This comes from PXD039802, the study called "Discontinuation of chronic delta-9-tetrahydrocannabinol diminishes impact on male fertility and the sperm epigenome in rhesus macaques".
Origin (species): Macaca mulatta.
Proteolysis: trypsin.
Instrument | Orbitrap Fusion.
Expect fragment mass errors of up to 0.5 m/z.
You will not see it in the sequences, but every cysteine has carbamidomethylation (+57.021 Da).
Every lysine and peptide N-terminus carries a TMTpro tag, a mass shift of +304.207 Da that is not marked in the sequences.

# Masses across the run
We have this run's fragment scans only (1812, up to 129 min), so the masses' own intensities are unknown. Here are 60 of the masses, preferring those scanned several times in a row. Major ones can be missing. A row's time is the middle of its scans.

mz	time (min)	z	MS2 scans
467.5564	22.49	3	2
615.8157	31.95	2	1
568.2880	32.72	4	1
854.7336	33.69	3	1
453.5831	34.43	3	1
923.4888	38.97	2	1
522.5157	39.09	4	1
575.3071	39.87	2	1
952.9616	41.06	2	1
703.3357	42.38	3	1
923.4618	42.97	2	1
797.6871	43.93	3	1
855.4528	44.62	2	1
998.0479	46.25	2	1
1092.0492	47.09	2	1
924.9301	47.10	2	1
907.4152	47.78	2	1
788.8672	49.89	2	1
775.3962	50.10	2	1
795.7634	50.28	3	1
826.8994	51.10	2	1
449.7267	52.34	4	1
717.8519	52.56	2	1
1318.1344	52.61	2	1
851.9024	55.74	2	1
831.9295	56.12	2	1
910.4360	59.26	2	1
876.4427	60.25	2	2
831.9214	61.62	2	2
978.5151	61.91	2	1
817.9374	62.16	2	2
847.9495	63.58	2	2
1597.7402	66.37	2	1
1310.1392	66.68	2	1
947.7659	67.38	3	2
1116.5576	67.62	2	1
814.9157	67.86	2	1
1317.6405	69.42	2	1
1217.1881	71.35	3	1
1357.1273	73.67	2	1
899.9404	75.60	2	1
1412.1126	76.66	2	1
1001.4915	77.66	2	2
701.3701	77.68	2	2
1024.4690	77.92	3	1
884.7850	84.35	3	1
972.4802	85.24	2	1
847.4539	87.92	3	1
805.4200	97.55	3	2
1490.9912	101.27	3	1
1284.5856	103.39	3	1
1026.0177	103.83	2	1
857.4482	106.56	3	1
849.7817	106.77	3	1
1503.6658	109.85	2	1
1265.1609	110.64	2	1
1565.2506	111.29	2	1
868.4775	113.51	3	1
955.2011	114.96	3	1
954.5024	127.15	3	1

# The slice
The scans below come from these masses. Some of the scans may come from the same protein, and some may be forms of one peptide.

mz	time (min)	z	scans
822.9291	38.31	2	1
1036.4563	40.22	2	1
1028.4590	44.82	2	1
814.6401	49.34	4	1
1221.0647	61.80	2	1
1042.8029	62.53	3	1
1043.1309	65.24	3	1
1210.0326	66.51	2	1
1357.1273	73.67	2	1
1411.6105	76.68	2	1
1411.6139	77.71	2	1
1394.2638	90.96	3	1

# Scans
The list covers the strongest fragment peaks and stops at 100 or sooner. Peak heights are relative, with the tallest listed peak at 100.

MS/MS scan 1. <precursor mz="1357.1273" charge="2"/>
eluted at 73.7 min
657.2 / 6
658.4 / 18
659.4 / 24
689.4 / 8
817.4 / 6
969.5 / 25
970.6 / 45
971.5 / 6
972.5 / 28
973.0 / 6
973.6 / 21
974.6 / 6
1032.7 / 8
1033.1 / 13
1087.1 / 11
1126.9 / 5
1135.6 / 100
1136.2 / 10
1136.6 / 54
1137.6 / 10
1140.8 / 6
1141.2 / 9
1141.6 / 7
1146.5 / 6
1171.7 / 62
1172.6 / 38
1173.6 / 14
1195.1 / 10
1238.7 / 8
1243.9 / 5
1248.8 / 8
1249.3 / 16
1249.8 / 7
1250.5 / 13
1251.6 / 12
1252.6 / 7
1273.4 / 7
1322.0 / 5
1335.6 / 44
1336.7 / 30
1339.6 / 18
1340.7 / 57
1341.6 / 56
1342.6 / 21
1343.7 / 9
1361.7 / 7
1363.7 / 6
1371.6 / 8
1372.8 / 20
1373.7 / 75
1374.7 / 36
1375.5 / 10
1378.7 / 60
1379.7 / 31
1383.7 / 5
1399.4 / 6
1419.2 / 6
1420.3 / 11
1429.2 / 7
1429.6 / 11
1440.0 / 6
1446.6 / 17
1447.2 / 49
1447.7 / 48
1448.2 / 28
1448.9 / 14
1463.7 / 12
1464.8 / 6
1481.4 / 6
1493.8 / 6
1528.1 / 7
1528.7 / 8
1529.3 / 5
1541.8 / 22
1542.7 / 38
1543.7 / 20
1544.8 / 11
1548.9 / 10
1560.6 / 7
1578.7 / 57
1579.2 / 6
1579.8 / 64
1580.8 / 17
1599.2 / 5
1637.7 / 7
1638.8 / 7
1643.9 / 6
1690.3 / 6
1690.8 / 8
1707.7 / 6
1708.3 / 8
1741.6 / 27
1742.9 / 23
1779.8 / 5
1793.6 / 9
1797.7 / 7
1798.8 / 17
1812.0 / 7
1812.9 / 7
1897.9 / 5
Proposed peptide: GAPEGTVCGSDGADYPGECQLLR - 99%
Source protein: Agrin (AGRN, A0A1D5QLN8)
Peak annotations: 659.4 [b4] | 689.4 [y5] | 817.4 [b6] | 972.5 [y8] | 1135.6 [y9] | 1141.2 [y21^2] | 1335.6 [b11] | 1336.7 [b11 iso1] | 1361.7 [y12-NH3] | 1378.7 [y12] | 1379.7 [y12 iso1] | 1463.7 [b13] | 1464.8 [b13 iso1] | 1493.8 [y13] | 1578.7 [b14] | 1637.7 [y15] | 1638.8 [y15 iso1] | 1779.8 [y16-H2O] | 1797.7 [y16]

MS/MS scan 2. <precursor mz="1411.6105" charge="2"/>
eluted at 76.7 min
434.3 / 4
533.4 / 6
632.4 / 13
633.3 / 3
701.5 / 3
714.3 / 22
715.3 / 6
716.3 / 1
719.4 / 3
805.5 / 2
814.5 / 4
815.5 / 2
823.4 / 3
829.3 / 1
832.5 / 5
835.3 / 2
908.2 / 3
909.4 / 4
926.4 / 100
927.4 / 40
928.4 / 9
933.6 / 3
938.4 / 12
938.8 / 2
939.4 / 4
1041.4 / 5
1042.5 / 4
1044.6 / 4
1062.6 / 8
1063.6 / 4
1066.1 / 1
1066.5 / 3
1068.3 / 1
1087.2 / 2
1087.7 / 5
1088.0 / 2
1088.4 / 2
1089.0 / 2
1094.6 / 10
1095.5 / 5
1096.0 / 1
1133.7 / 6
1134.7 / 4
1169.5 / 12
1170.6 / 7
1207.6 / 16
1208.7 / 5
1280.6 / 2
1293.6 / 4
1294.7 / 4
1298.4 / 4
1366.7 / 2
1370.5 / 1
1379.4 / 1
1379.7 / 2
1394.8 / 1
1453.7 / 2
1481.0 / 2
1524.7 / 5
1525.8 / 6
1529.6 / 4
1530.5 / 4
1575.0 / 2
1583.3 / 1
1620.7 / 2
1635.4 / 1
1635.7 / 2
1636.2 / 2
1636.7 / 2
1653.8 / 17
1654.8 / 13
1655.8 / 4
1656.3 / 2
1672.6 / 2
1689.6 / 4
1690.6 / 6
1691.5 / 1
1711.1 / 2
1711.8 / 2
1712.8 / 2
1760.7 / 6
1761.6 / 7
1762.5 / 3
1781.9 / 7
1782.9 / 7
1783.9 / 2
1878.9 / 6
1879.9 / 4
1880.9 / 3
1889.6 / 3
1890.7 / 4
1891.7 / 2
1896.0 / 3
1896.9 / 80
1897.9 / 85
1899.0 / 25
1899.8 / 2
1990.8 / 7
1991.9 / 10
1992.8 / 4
Proposed peptide: EVVSLTEACCAEGADPDCYDTR - 99%
Source protein: Vitamin D-binding protein (GC, F6WR51)
Peak annotations: 434.3 [b1] | 533.4 [b2] | 632.4 [b3] | 633.3 [b3 iso1] | 701.5 [b4-H2O] | 714.3 [y5] | 715.3 [y5 iso1] | 719.4 [b4] | 814.5 [b5-H2O] | 815.5 [b5-H2O iso1] | 829.3 [y6] | 832.5 [b5] | 909.4 [y7-NH3] | 926.4 [y7] | 927.4 [y7 iso1] | 933.6 [b6] | 1041.4 [y8] | 1042.5 [y8 iso1] | 1044.6 [b7-H2O] | 1062.6 [b7] | 1063.6 [b7 iso1] | 1094.6 [y9-H2O] | 1133.7 [b8] | 1134.7 [b8 iso1] | 1169.5 [y10] | 1170.6 [y10 iso1] | 1280.6 [y11-H2O] | 1293.6 [b9] | 1294.7 [b9 iso1] | 1298.4 [y11] | 1524.7 [b11] | 1529.6 [y13] | 1530.5 [y13 iso1] | 1635.7 [b12-H2O] | 1653.8 [b12] | 1654.8 [b12 iso1] | 1672.6 [y14-NH3] | 1689.6 [y14] | 1760.7 [y15] | 1761.6 [y15 iso1] | 1781.9 [b14] | 1782.9 [b14 iso1] | 1878.9 [b15-H2O] | 1889.6 [y16] | 1890.7 [y16 iso1] | 1896.9 [b15] | 1897.9 [b15 iso1] | 1990.8 [y17] | 1991.9 [y17 iso1]

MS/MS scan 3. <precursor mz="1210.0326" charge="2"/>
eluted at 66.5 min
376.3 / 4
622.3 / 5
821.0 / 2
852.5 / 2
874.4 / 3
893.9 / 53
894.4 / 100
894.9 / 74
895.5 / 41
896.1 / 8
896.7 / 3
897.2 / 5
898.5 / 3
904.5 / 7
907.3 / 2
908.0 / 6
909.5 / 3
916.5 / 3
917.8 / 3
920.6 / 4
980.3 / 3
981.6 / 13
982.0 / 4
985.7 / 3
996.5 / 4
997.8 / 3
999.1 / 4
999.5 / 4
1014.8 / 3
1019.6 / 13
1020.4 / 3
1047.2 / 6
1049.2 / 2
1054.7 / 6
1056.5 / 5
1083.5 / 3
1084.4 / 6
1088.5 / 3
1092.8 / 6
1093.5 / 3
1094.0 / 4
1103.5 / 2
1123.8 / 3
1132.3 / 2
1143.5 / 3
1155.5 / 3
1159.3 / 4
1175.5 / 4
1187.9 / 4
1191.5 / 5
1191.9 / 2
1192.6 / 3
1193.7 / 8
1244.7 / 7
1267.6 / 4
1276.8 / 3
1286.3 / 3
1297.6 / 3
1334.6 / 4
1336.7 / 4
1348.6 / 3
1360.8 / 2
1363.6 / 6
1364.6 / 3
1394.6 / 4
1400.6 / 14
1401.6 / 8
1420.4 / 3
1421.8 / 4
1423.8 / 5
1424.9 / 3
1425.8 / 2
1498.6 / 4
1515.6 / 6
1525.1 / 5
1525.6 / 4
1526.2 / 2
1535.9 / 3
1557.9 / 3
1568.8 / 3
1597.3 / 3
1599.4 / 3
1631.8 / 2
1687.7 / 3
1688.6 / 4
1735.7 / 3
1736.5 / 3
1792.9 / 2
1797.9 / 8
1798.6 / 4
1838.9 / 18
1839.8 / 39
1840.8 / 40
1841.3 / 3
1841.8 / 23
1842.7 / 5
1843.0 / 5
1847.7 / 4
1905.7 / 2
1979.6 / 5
Proposed peptide: APVCGDDGVTYENDCVMGR - 90%
Source protein: Agrin (AGRN, A0A1D5QLN8)
Peak annotations: 376.3 [b1] | 622.3 [y5] | 904.5 [b6] | 980.3 [y8] | 1019.6 [b7] | 1020.4 [b7 iso1] | 1143.5 [y9] | 1244.7 [y10] | 1276.8 [b10] | 1400.6 [y12] | 1401.6 [y12 iso1] | 1498.6 [y13-NH3] | 1515.6 [y13] | 1568.8 [b12] | 1687.7 [y15] | 1797.9 [b14] | 1847.7 [y16]

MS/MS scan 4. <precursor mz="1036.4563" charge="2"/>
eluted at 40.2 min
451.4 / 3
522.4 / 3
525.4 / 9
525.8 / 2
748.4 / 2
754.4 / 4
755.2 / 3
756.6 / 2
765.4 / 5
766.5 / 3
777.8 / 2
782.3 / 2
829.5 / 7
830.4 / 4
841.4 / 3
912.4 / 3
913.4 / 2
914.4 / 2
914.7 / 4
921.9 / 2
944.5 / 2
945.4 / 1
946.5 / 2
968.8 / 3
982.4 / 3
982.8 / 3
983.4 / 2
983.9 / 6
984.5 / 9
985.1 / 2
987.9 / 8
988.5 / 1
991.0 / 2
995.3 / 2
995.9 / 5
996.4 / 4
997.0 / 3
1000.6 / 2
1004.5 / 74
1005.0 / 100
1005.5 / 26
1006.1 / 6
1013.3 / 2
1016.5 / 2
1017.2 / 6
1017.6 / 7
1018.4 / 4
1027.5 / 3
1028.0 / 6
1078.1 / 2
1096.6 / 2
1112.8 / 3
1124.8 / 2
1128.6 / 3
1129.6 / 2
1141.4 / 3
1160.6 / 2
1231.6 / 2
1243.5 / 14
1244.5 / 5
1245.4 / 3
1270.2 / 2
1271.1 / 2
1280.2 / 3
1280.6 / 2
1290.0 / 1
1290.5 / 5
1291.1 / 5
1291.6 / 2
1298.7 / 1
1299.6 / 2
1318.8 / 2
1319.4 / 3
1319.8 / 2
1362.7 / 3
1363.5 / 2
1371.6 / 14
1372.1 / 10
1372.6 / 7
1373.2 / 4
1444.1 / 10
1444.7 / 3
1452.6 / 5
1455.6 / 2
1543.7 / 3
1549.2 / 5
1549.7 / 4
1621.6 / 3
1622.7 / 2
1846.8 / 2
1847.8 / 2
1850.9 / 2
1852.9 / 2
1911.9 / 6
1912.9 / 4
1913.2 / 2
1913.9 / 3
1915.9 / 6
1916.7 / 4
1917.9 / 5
Proposed peptide: CCESASEDCM[+15.9949]AK - 90%
Source protein: Vitamin D-binding protein (GC, F6WR51)
Peak annotations: 451.4 [y1] | 522.4 [y2] | 754.4 [b3] | 829.5 [y4] | 830.4 [y4 iso1] | 841.4 [b4] | 912.4 [b5] | 913.4 [b5 iso1] | 944.5 [y5] | 1027.5 [prec-H2O^2] | 1128.6 [b7] | 1129.6 [b7 iso1] | 1231.6 [y8] | 1243.5 [b8] | 1244.5 [b8 iso1] | 1318.8 [y9] | 1621.6 [b11] | 1622.7 [b11 iso1]

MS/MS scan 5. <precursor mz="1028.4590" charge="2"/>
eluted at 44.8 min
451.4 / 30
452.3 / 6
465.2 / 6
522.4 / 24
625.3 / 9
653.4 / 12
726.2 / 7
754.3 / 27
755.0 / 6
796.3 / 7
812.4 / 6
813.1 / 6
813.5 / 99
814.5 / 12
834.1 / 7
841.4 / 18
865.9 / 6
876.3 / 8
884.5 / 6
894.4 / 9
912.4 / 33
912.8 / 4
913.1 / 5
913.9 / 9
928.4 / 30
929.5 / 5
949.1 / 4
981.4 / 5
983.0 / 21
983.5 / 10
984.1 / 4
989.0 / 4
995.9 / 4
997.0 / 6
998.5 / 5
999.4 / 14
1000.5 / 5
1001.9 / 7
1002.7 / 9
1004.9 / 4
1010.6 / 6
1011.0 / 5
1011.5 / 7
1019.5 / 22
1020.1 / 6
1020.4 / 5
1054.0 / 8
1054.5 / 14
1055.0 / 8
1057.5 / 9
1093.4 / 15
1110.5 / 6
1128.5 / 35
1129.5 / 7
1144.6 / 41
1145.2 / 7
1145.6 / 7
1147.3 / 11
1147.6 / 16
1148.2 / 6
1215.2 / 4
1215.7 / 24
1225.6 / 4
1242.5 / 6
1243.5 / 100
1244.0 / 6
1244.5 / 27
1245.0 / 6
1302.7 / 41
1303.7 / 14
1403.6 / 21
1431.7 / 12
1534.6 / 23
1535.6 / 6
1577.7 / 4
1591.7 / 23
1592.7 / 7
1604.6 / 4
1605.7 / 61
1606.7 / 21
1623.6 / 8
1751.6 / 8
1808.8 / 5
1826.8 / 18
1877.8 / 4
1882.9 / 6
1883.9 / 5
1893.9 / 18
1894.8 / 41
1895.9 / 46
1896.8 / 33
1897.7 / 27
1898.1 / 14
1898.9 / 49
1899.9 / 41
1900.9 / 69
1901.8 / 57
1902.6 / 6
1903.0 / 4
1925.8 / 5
Relative to scan 4, this peptide measures about 15.99 Da lighter. Shared peaks include that scan's b3, b4, b5, b7, b8, y1 and y2. Shifted by that mass: that scan's b11 to 1605.7, y4 to 813.5, y5 to 928.4, y8 to 1215.7, y9 to 1302.7.
Proposed peptide: CCESASEDCMAK - 99%
Source protein: Vitamin D-binding protein (GC, F6WR51)
Peak annotations: 451.4 [y1] | 452.3 [y1 iso1] | 465.2 [b1] | 522.4 [y2] | 625.3 [b2] | 653.4 [y3] | 754.3 [b3] | 813.5 [y4] | 814.5 [y4 iso1] | 841.4 [b4] | 884.5 [a5] | 894.4 [b5-H2O] | 912.4 [b5] | 928.4 [y5] | 929.5 [y5 iso1] | 981.4 [b6-H2O] | 999.4 [b6] | 1000.5 [b6 iso1] | 1019.5 [prec-H2O^2] | 1057.5 [y6] | 1110.5 [b7-H2O] | 1128.5 [b7] | 1129.5 [b7 iso1] | 1144.6 [y7] | 1215.7 [y8] | 1225.6 [b8-H2O] | 1243.5 [b8] | 1302.7 [y9] | 1303.7 [y9 iso1] | 1403.6 [b9] | 1431.7 [y10] | 1534.6 [b10] | 1535.6 [b10 iso1] | 1577.7 [a11] | 1591.7 [y11] | 1592.7 [y11 iso1] | 1605.7 [b11] | 1606.7 [b11 iso1]

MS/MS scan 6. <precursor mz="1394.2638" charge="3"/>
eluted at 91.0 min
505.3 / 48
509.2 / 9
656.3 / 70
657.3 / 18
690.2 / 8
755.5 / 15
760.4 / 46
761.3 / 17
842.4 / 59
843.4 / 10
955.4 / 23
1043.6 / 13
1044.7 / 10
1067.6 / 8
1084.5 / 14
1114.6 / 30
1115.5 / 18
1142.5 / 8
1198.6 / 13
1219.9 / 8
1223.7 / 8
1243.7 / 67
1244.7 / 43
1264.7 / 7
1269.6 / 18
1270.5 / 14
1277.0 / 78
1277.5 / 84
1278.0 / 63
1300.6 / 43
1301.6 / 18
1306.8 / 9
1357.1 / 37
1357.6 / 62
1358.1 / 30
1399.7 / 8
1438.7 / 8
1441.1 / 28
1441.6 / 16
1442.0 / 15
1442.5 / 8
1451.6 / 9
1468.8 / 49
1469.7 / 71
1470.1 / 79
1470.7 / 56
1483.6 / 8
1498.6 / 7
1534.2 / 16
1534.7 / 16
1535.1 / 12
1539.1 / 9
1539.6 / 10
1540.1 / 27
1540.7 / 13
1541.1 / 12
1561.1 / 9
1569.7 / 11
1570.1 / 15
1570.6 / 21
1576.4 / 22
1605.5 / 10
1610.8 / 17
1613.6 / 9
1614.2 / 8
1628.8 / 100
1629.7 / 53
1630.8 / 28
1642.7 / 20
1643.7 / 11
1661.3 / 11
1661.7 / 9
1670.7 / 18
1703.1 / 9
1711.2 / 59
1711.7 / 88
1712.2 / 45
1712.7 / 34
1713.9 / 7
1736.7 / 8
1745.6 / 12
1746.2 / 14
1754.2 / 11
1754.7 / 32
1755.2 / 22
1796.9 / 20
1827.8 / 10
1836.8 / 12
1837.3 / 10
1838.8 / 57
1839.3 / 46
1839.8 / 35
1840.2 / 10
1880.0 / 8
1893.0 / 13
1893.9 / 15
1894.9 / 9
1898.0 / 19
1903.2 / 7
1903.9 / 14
Proposed peptide: AEPGTPGEAEGPACPATCACSYDEEANELSVFCSSR - 99%
Source protein: Insulin-like growth factor-binding protein complex acid labile subunit (EGK_12354, G7NQT2)
Peak annotations: 505.3 [b2] | 509.2 [y4] | 656.3 [y5] | 657.3 [y5 iso1] | 760.4 [b5] | 761.3 [b5 iso1] | 842.4 [y7] | 843.4 [y7 iso1] | 955.4 [y8] | 1043.6 [b8] | 1044.7 [b8 iso1] | 1067.6 [y9-NH3] | 1084.5 [y9] | 1114.6 [b9] | 1115.5 [b9 iso1] | 1142.5 [y19^2] | 1198.6 [y10] | 1243.7 [b10] | 1244.7 [b10 iso1] | 1269.6 [y11] | 1270.5 [y11 iso1] | 1277.5 [y22^2] | 1300.6 [b11] | 1301.6 [b11 iso1] | 1357.1 [y23^2] | 1441.1 [y25^2] | 1468.8 [b13] | 1469.7 [y26^2] | 1534.2 [y27^2] | 1540.1 [b27-H2O^2] | 1570.1 [y28^2] | 1610.8 [b14-H2O] | 1613.6 [b28^2] | 1628.8 [b14] | 1629.7 [b14 iso1] | 1642.7 [y14] | 1643.7 [y14 iso1] | 1661.3 [b29-H2O^2] | 1711.2 [y31^2] | 1796.9 [b16] | 1827.8 [b32-H2O^2] | 1836.8 [b32^2] | 1838.8 [y34^2] | 1898.0 [b17] | 1903.2 [y35^2]

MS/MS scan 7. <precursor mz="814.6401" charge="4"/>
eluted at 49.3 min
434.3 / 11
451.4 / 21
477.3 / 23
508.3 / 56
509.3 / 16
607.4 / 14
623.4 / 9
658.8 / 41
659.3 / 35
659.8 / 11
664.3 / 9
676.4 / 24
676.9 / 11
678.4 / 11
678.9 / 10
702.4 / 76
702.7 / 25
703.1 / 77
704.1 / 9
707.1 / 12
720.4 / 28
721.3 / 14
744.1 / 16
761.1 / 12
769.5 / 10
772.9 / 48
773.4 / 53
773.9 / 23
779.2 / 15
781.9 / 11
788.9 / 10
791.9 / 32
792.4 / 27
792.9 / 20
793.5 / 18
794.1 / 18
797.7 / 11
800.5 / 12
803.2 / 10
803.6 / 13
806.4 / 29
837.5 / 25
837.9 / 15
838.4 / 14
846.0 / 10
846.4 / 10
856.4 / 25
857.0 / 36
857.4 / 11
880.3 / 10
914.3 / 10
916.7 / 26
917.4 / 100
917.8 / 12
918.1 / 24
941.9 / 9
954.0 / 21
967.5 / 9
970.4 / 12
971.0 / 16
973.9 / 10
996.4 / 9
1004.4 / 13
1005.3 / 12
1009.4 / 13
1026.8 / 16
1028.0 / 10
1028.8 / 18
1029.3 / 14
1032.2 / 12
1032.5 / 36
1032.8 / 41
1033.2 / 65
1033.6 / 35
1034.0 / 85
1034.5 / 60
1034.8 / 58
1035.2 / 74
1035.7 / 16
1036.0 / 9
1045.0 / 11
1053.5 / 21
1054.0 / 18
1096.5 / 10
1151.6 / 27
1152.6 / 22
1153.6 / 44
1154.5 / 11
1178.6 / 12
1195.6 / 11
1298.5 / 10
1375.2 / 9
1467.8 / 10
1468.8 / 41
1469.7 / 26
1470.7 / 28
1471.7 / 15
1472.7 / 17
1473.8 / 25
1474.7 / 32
Proposed peptide: ASRPPVCEDIDECRDPSSCPDGK - 99%
Source protein: Latent-transforming growth factor beta-binding protein 3 (LTBP3, I2CTH2)
Peak annotations: 434.3 [y1-NH3] | 451.4 [y1] | 508.3 [y2] | 509.3 [y2 iso1] | 623.4 [y3] | 658.8 [b9^2] | 702.4 [b15^3 or y4-H2O] | 720.4 [y4] | 721.3 [y4 iso1] | 773.4 [b11^2] | 791.9 [y11^2] | 837.5 [b12^2] | 856.4 [y12^2] | 917.4 [b13^2] | 967.5 [y6] | 970.4 [y14^2] | 1151.6 [y8] | 1152.6 [y8 iso1]

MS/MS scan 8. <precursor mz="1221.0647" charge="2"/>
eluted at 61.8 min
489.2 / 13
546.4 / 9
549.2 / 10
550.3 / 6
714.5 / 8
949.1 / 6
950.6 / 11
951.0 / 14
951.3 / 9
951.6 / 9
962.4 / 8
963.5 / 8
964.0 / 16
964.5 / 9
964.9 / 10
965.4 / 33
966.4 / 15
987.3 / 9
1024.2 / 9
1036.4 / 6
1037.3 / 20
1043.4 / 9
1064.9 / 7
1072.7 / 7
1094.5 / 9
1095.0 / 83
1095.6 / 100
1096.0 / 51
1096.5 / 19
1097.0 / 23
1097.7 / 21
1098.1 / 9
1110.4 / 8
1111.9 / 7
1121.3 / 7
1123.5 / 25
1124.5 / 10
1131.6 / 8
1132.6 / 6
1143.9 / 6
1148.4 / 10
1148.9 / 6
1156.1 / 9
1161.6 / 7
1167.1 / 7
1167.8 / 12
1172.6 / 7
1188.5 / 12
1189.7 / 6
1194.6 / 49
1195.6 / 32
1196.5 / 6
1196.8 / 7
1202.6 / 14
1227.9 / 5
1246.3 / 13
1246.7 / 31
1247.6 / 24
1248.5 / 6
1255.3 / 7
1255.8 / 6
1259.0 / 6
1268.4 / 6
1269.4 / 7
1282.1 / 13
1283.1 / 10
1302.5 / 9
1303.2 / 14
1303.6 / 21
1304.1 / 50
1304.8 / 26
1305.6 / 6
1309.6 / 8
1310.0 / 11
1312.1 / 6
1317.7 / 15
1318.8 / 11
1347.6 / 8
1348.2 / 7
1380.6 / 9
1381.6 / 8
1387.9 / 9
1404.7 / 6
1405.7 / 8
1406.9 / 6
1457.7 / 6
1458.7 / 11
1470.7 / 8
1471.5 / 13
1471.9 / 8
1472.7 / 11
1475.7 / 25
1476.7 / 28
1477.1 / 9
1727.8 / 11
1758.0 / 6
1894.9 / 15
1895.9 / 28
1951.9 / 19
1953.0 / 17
Proposed peptide: ALGPAGCEADASAPTTCAEMR with an M+1 precursor - 90%
Source protein: Agrin (AGRN, A0A1D5QLN8)
Peak annotations: 489.2 [y4-NH3 or b2] | 546.4 [b3] | 714.5 [b5] | 965.4 [y8] | 966.4 [y8 iso1] | 1036.4 [y9] | 1123.5 [y10] | 1124.5 [y10 iso1] | 1131.6 [b9] | 1132.6 [b9 iso1] | 1194.6 [y11] | 1195.6 [y11 iso1] | 1246.7 [b10] | 1247.6 [b10 iso1] | 1309.6 [y12] | 1317.7 [b11] | 1318.8 [b11 iso1] | 1380.6 [y13] | 1381.6 [y13 iso1] | 1404.7 [b12] | 1457.7 [b13-H2O] | 1475.7 [b13] | 1476.7 [b13 iso1] | 1894.9 [y18] | 1951.9 [y19] | 1953.0 [y19 iso1]

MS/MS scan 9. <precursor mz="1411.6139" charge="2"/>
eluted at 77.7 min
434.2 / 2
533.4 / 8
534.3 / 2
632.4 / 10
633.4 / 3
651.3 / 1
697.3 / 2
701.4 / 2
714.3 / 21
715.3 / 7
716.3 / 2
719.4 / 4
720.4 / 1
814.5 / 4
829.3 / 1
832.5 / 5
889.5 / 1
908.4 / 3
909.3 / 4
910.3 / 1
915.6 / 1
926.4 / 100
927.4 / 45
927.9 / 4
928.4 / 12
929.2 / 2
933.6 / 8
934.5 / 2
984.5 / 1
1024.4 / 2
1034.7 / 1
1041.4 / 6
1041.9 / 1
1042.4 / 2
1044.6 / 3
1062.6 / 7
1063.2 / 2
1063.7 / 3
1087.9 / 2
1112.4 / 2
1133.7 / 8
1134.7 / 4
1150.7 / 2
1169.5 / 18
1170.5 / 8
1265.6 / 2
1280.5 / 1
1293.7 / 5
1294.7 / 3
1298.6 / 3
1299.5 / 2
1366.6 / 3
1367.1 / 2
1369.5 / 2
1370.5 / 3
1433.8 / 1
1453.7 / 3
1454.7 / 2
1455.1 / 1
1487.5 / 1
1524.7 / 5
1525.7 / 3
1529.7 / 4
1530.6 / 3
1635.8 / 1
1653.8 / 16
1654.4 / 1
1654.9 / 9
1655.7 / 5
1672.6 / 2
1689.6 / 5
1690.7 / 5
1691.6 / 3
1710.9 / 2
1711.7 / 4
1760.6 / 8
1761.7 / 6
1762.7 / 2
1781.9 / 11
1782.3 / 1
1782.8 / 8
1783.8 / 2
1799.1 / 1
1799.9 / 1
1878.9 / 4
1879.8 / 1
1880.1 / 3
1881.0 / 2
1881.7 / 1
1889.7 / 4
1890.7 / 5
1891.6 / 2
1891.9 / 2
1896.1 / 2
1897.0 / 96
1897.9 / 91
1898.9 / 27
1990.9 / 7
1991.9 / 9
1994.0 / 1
The same precursor as scan 2. Recurring here: that scan's y8, y10, y11, y13, y14, y15, y16 and y17.
Proposed peptide: EVVSLTEACCAEGADPDCYDTR - 99%
Source protein: Vitamin D-binding protein (GC, F6WR51)
Peak annotations: 533.4 [b2] | 534.3 [b2 iso1] | 632.4 [b3] | 633.4 [b3 iso1] | 714.3 [y5] | 715.3 [y5 iso1] | 719.4 [b4] | 720.4 [b4 iso1] | 814.5 [b5-H2O] | 832.5 [b5] | 908.4 [y7-H2O] | 909.3 [y7-NH3] | 910.3 [y7-NH3 iso1] | 926.4 [y7] | 927.4 [y7 iso1] | 933.6 [b6] | 934.5 [b6 iso1] | 1041.4 [y8] | 1044.6 [b7-H2O] | 1062.6 [b7] | 1133.7 [b8] | 1134.7 [b8 iso1] | 1169.5 [y10] | 1170.5 [y10 iso1] | 1293.7 [b9] | 1294.7 [b9 iso1] | 1298.6 [y11] | 1299.5 [y11 iso1] | 1369.5 [y12] | 1453.7 [b10] | 1454.7 [b10 iso1] | 1524.7 [b11] | 1525.7 [b11 iso1] | 1529.7 [y13] | 1530.6 [y13 iso1] | 1653.8 [b12] | 1689.6 [y14] | 1690.7 [y14 iso1] | 1710.9 [b13] | 1760.6 [y15] | 1761.7 [y15 iso1] | 1781.9 [b14] | 1878.9 [b15-H2O] | 1879.8 [b15-H2O iso1] | 1889.7 [y16] | 1890.7 [y16 iso1] | 1897.0 [b15] | 1897.9 [b15 iso1] | 1990.9 [y17] | 1991.9 [y17 iso1]

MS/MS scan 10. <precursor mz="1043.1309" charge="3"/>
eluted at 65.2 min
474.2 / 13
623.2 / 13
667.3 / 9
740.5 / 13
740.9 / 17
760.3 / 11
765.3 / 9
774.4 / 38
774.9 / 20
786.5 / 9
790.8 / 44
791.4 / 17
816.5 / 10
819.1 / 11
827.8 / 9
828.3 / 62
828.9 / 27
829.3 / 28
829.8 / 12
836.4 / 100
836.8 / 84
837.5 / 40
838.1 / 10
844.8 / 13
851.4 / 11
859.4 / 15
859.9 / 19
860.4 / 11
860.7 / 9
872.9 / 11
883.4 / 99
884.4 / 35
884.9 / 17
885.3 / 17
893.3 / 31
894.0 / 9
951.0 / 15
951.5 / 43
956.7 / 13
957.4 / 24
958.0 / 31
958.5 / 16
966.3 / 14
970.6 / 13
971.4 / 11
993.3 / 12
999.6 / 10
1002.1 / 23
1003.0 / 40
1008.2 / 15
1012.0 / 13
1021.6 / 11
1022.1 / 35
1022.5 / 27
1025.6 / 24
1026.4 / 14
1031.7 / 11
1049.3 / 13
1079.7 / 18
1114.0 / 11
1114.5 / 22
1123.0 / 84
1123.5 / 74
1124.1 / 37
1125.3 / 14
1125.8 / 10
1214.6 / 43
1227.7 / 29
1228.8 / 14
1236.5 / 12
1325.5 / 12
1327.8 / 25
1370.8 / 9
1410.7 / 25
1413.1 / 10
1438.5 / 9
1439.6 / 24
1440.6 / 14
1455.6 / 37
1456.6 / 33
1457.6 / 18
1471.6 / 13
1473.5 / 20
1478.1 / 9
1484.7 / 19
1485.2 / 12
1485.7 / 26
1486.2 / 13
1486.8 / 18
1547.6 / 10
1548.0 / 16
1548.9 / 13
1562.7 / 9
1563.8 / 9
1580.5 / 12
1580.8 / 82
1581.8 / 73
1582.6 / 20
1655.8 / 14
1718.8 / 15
Proposed peptide: SCESN[+0.9840]SPFPVHPGTAECCTTEGLER - 85%
Source protein: Vitamin D-binding protein (GC, F6WR51)
Peak annotations: 474.2 [y4] | 774.4 [b11^2] | 790.8 [y14^2] | 859.4 [y15^2 or y23^3] | 883.4 [b5] | 884.4 [b5 iso1] | 957.4 [y17^2] | 970.6 [b6] | 1002.1 [b16^2] | 1079.7 [y19^2] | 1123.0 [y20^2] | 1214.6 [b8] | 1236.5 [y10-H2O] | 1325.5 [y11] | 1327.8 [b21^2] | 1410.7 [b10] | 1547.6 [b11] | 1580.8 [y14] | 1581.8 [y14 iso1]

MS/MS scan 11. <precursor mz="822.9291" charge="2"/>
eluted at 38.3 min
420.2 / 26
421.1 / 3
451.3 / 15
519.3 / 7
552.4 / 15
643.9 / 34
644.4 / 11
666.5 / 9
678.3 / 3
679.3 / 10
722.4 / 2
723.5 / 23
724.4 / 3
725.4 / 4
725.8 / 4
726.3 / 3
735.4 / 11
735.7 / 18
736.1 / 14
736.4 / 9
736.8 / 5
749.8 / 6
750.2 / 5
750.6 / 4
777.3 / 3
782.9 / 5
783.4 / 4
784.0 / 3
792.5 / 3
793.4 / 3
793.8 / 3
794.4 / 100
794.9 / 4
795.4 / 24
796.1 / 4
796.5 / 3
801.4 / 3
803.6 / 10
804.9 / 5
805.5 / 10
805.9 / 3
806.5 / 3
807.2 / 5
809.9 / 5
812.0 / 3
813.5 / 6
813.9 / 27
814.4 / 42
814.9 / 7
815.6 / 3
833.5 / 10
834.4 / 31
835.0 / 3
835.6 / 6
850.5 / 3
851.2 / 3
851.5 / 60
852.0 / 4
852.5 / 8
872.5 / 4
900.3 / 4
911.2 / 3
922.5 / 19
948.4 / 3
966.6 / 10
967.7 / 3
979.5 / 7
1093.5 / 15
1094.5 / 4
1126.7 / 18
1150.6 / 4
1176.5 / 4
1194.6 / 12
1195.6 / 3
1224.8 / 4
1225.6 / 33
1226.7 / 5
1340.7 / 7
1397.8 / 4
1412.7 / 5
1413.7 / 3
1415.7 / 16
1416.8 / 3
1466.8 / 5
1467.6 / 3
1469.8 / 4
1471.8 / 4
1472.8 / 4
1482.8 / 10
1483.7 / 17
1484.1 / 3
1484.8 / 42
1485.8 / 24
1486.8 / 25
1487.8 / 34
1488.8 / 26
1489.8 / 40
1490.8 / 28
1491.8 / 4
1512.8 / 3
Proposed peptide: DVCDQGNTK - 99%
Source protein: Vitamin D-binding protein (GC, F6WR51)
Peak annotations: 420.2 [b1] | 421.1 [b1 iso1] | 451.3 [y1] | 519.3 [b2] | 552.4 [y2] | 666.5 [y3] | 679.3 [b3] | 723.5 [y4] | 724.4 [y4 iso1] | 794.4 [b4] | 813.9 [prec-H2O^2] | 833.5 [y5-H2O] | 834.4 [y5-NH3] | 851.5 [y5] | 922.5 [b5] | 948.4 [y6-H2O] | 966.6 [y6] | 967.7 [y6 iso1] | 979.5 [b6] | 1093.5 [b7] | 1094.5 [b7 iso1] | 1126.7 [y7] | 1176.5 [b8-H2O] | 1194.6 [b8] | 1195.6 [b8 iso1] | 1225.6 [y8] | 1226.7 [y8 iso1]

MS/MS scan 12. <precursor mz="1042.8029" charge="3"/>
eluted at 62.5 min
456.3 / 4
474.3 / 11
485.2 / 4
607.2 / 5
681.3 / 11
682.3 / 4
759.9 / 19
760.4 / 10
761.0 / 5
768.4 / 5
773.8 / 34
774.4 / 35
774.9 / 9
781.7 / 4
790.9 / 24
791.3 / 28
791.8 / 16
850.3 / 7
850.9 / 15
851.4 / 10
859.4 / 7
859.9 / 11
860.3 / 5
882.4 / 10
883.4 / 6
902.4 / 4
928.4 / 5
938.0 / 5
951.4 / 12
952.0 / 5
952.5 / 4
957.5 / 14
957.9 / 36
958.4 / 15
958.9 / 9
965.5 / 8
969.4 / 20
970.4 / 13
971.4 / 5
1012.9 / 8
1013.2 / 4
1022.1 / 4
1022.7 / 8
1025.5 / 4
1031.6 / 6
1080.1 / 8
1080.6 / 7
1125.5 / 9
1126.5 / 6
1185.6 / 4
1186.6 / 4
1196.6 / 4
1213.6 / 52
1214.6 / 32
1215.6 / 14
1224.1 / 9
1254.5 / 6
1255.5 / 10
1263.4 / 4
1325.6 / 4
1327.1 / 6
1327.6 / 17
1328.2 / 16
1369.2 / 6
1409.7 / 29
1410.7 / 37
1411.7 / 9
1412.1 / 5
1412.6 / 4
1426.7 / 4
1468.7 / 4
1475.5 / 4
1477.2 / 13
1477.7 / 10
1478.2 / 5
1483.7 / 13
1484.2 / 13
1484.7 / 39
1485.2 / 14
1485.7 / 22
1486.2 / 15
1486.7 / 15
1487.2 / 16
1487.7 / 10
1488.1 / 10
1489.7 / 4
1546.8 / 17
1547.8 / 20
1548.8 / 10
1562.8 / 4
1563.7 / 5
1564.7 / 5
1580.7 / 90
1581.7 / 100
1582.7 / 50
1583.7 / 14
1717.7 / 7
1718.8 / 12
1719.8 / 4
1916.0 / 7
Compared with scan 10, this peptide measures about 0.98 Da lighter. The peaks in common include that scan's y4, y11, y14, y14^2 and y17^2.
Proposed peptide: SCESNSPFPVHPGTAECCTTEGLER - 99%
Source protein: Vitamin D-binding protein (GC, F6WR51)
Peak annotations: 456.3 [y4-H2O] | 474.3 [y4] | 681.3 [b3] | 682.3 [b3 iso1] | 768.4 [b4] | 773.8 [b11^2] | 791.3 [y14^2] | 859.4 [y15^2] | 882.4 [b5] | 883.4 [b5 iso1] | 951.4 [b6-H2O] | 957.5 [y17^2] | 965.5 [y8] | 969.4 [b6] | 970.4 [b6 iso1] | 1022.1 [y18-H2O^2] | 1125.5 [y9] | 1126.5 [y9 iso1] | 1185.6 [a8] | 1196.6 [b8-NH3] | 1213.6 [b8] | 1214.6 [b8 iso1] | 1254.5 [y10] | 1325.6 [y11] | 1327.1 [b21^2] | 1409.7 [b10] | 1412.1 [b23^2] | 1426.7 [y12] | 1483.7 [y13] | 1546.8 [b11] | 1547.8 [b11 iso1] | 1563.7 [y14-NH3] | 1564.7 [y14-NH3 iso1] | 1580.7 [y14] | 1581.7 [y14 iso1] | 1717.7 [y15]

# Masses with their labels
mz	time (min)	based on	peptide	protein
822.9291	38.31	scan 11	DVCDQGNTK	Vitamin D-binding protein (F6WR51)
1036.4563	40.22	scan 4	CCESASEDCM[+15.9949]AK	Vitamin D-binding protein (F6WR51)
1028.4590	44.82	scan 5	CCESASEDCMAK	Vitamin D-binding protein (F6WR51)
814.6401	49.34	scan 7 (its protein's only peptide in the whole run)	ASRPPVCEDIDECRDPSSCPDGK	LTBP3 (rests on one peptide)
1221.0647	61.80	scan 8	ALGPAGCEADASAPTTCAEMR with an M+1 precursor	AGRN
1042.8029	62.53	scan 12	SCESNSPFPVHPGTAECCTTEGLER	Vitamin D-binding protein (F6WR51)
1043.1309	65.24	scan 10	SCESN[+0.9840]SPFPVHPGTAECCTTEGLER	Vitamin D-binding protein (F6WR51)
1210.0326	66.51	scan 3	APVCGDDGVTYENDCVMGR	AGRN
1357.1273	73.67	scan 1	GAPEGTVCGSDGADYPGECQLLR	AGRN
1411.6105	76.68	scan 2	EVVSLTEACCAEGADPDCYDTR	Vitamin D-binding protein (F6WR51)
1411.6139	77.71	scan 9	EVVSLTEACCAEGADPDCYDTR	Vitamin D-binding protein (F6WR51)
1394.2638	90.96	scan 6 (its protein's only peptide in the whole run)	AEPGTPGEAEGPACPATCACSYDEEANELSVFCSSR	Insulin-like growth factor-binding protein complex acid labile subunit (G7NQT2) (rests on one peptide)

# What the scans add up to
- Scans 1, 3 and 8: 3 peptides of Agrin (AGRN, A0A1D5QLN8). These scans cover residues 277-299, 353-371 and 884-904 of its 2067 residues.
- Scans 2, 4, 5, 9, 10, 11 and 12: 4 peptides of Vitamin D-binding protein (GC, F6WR51). These scans cover residues 82-103, 111-135, 281-292 and 349-357 of its 509 residues.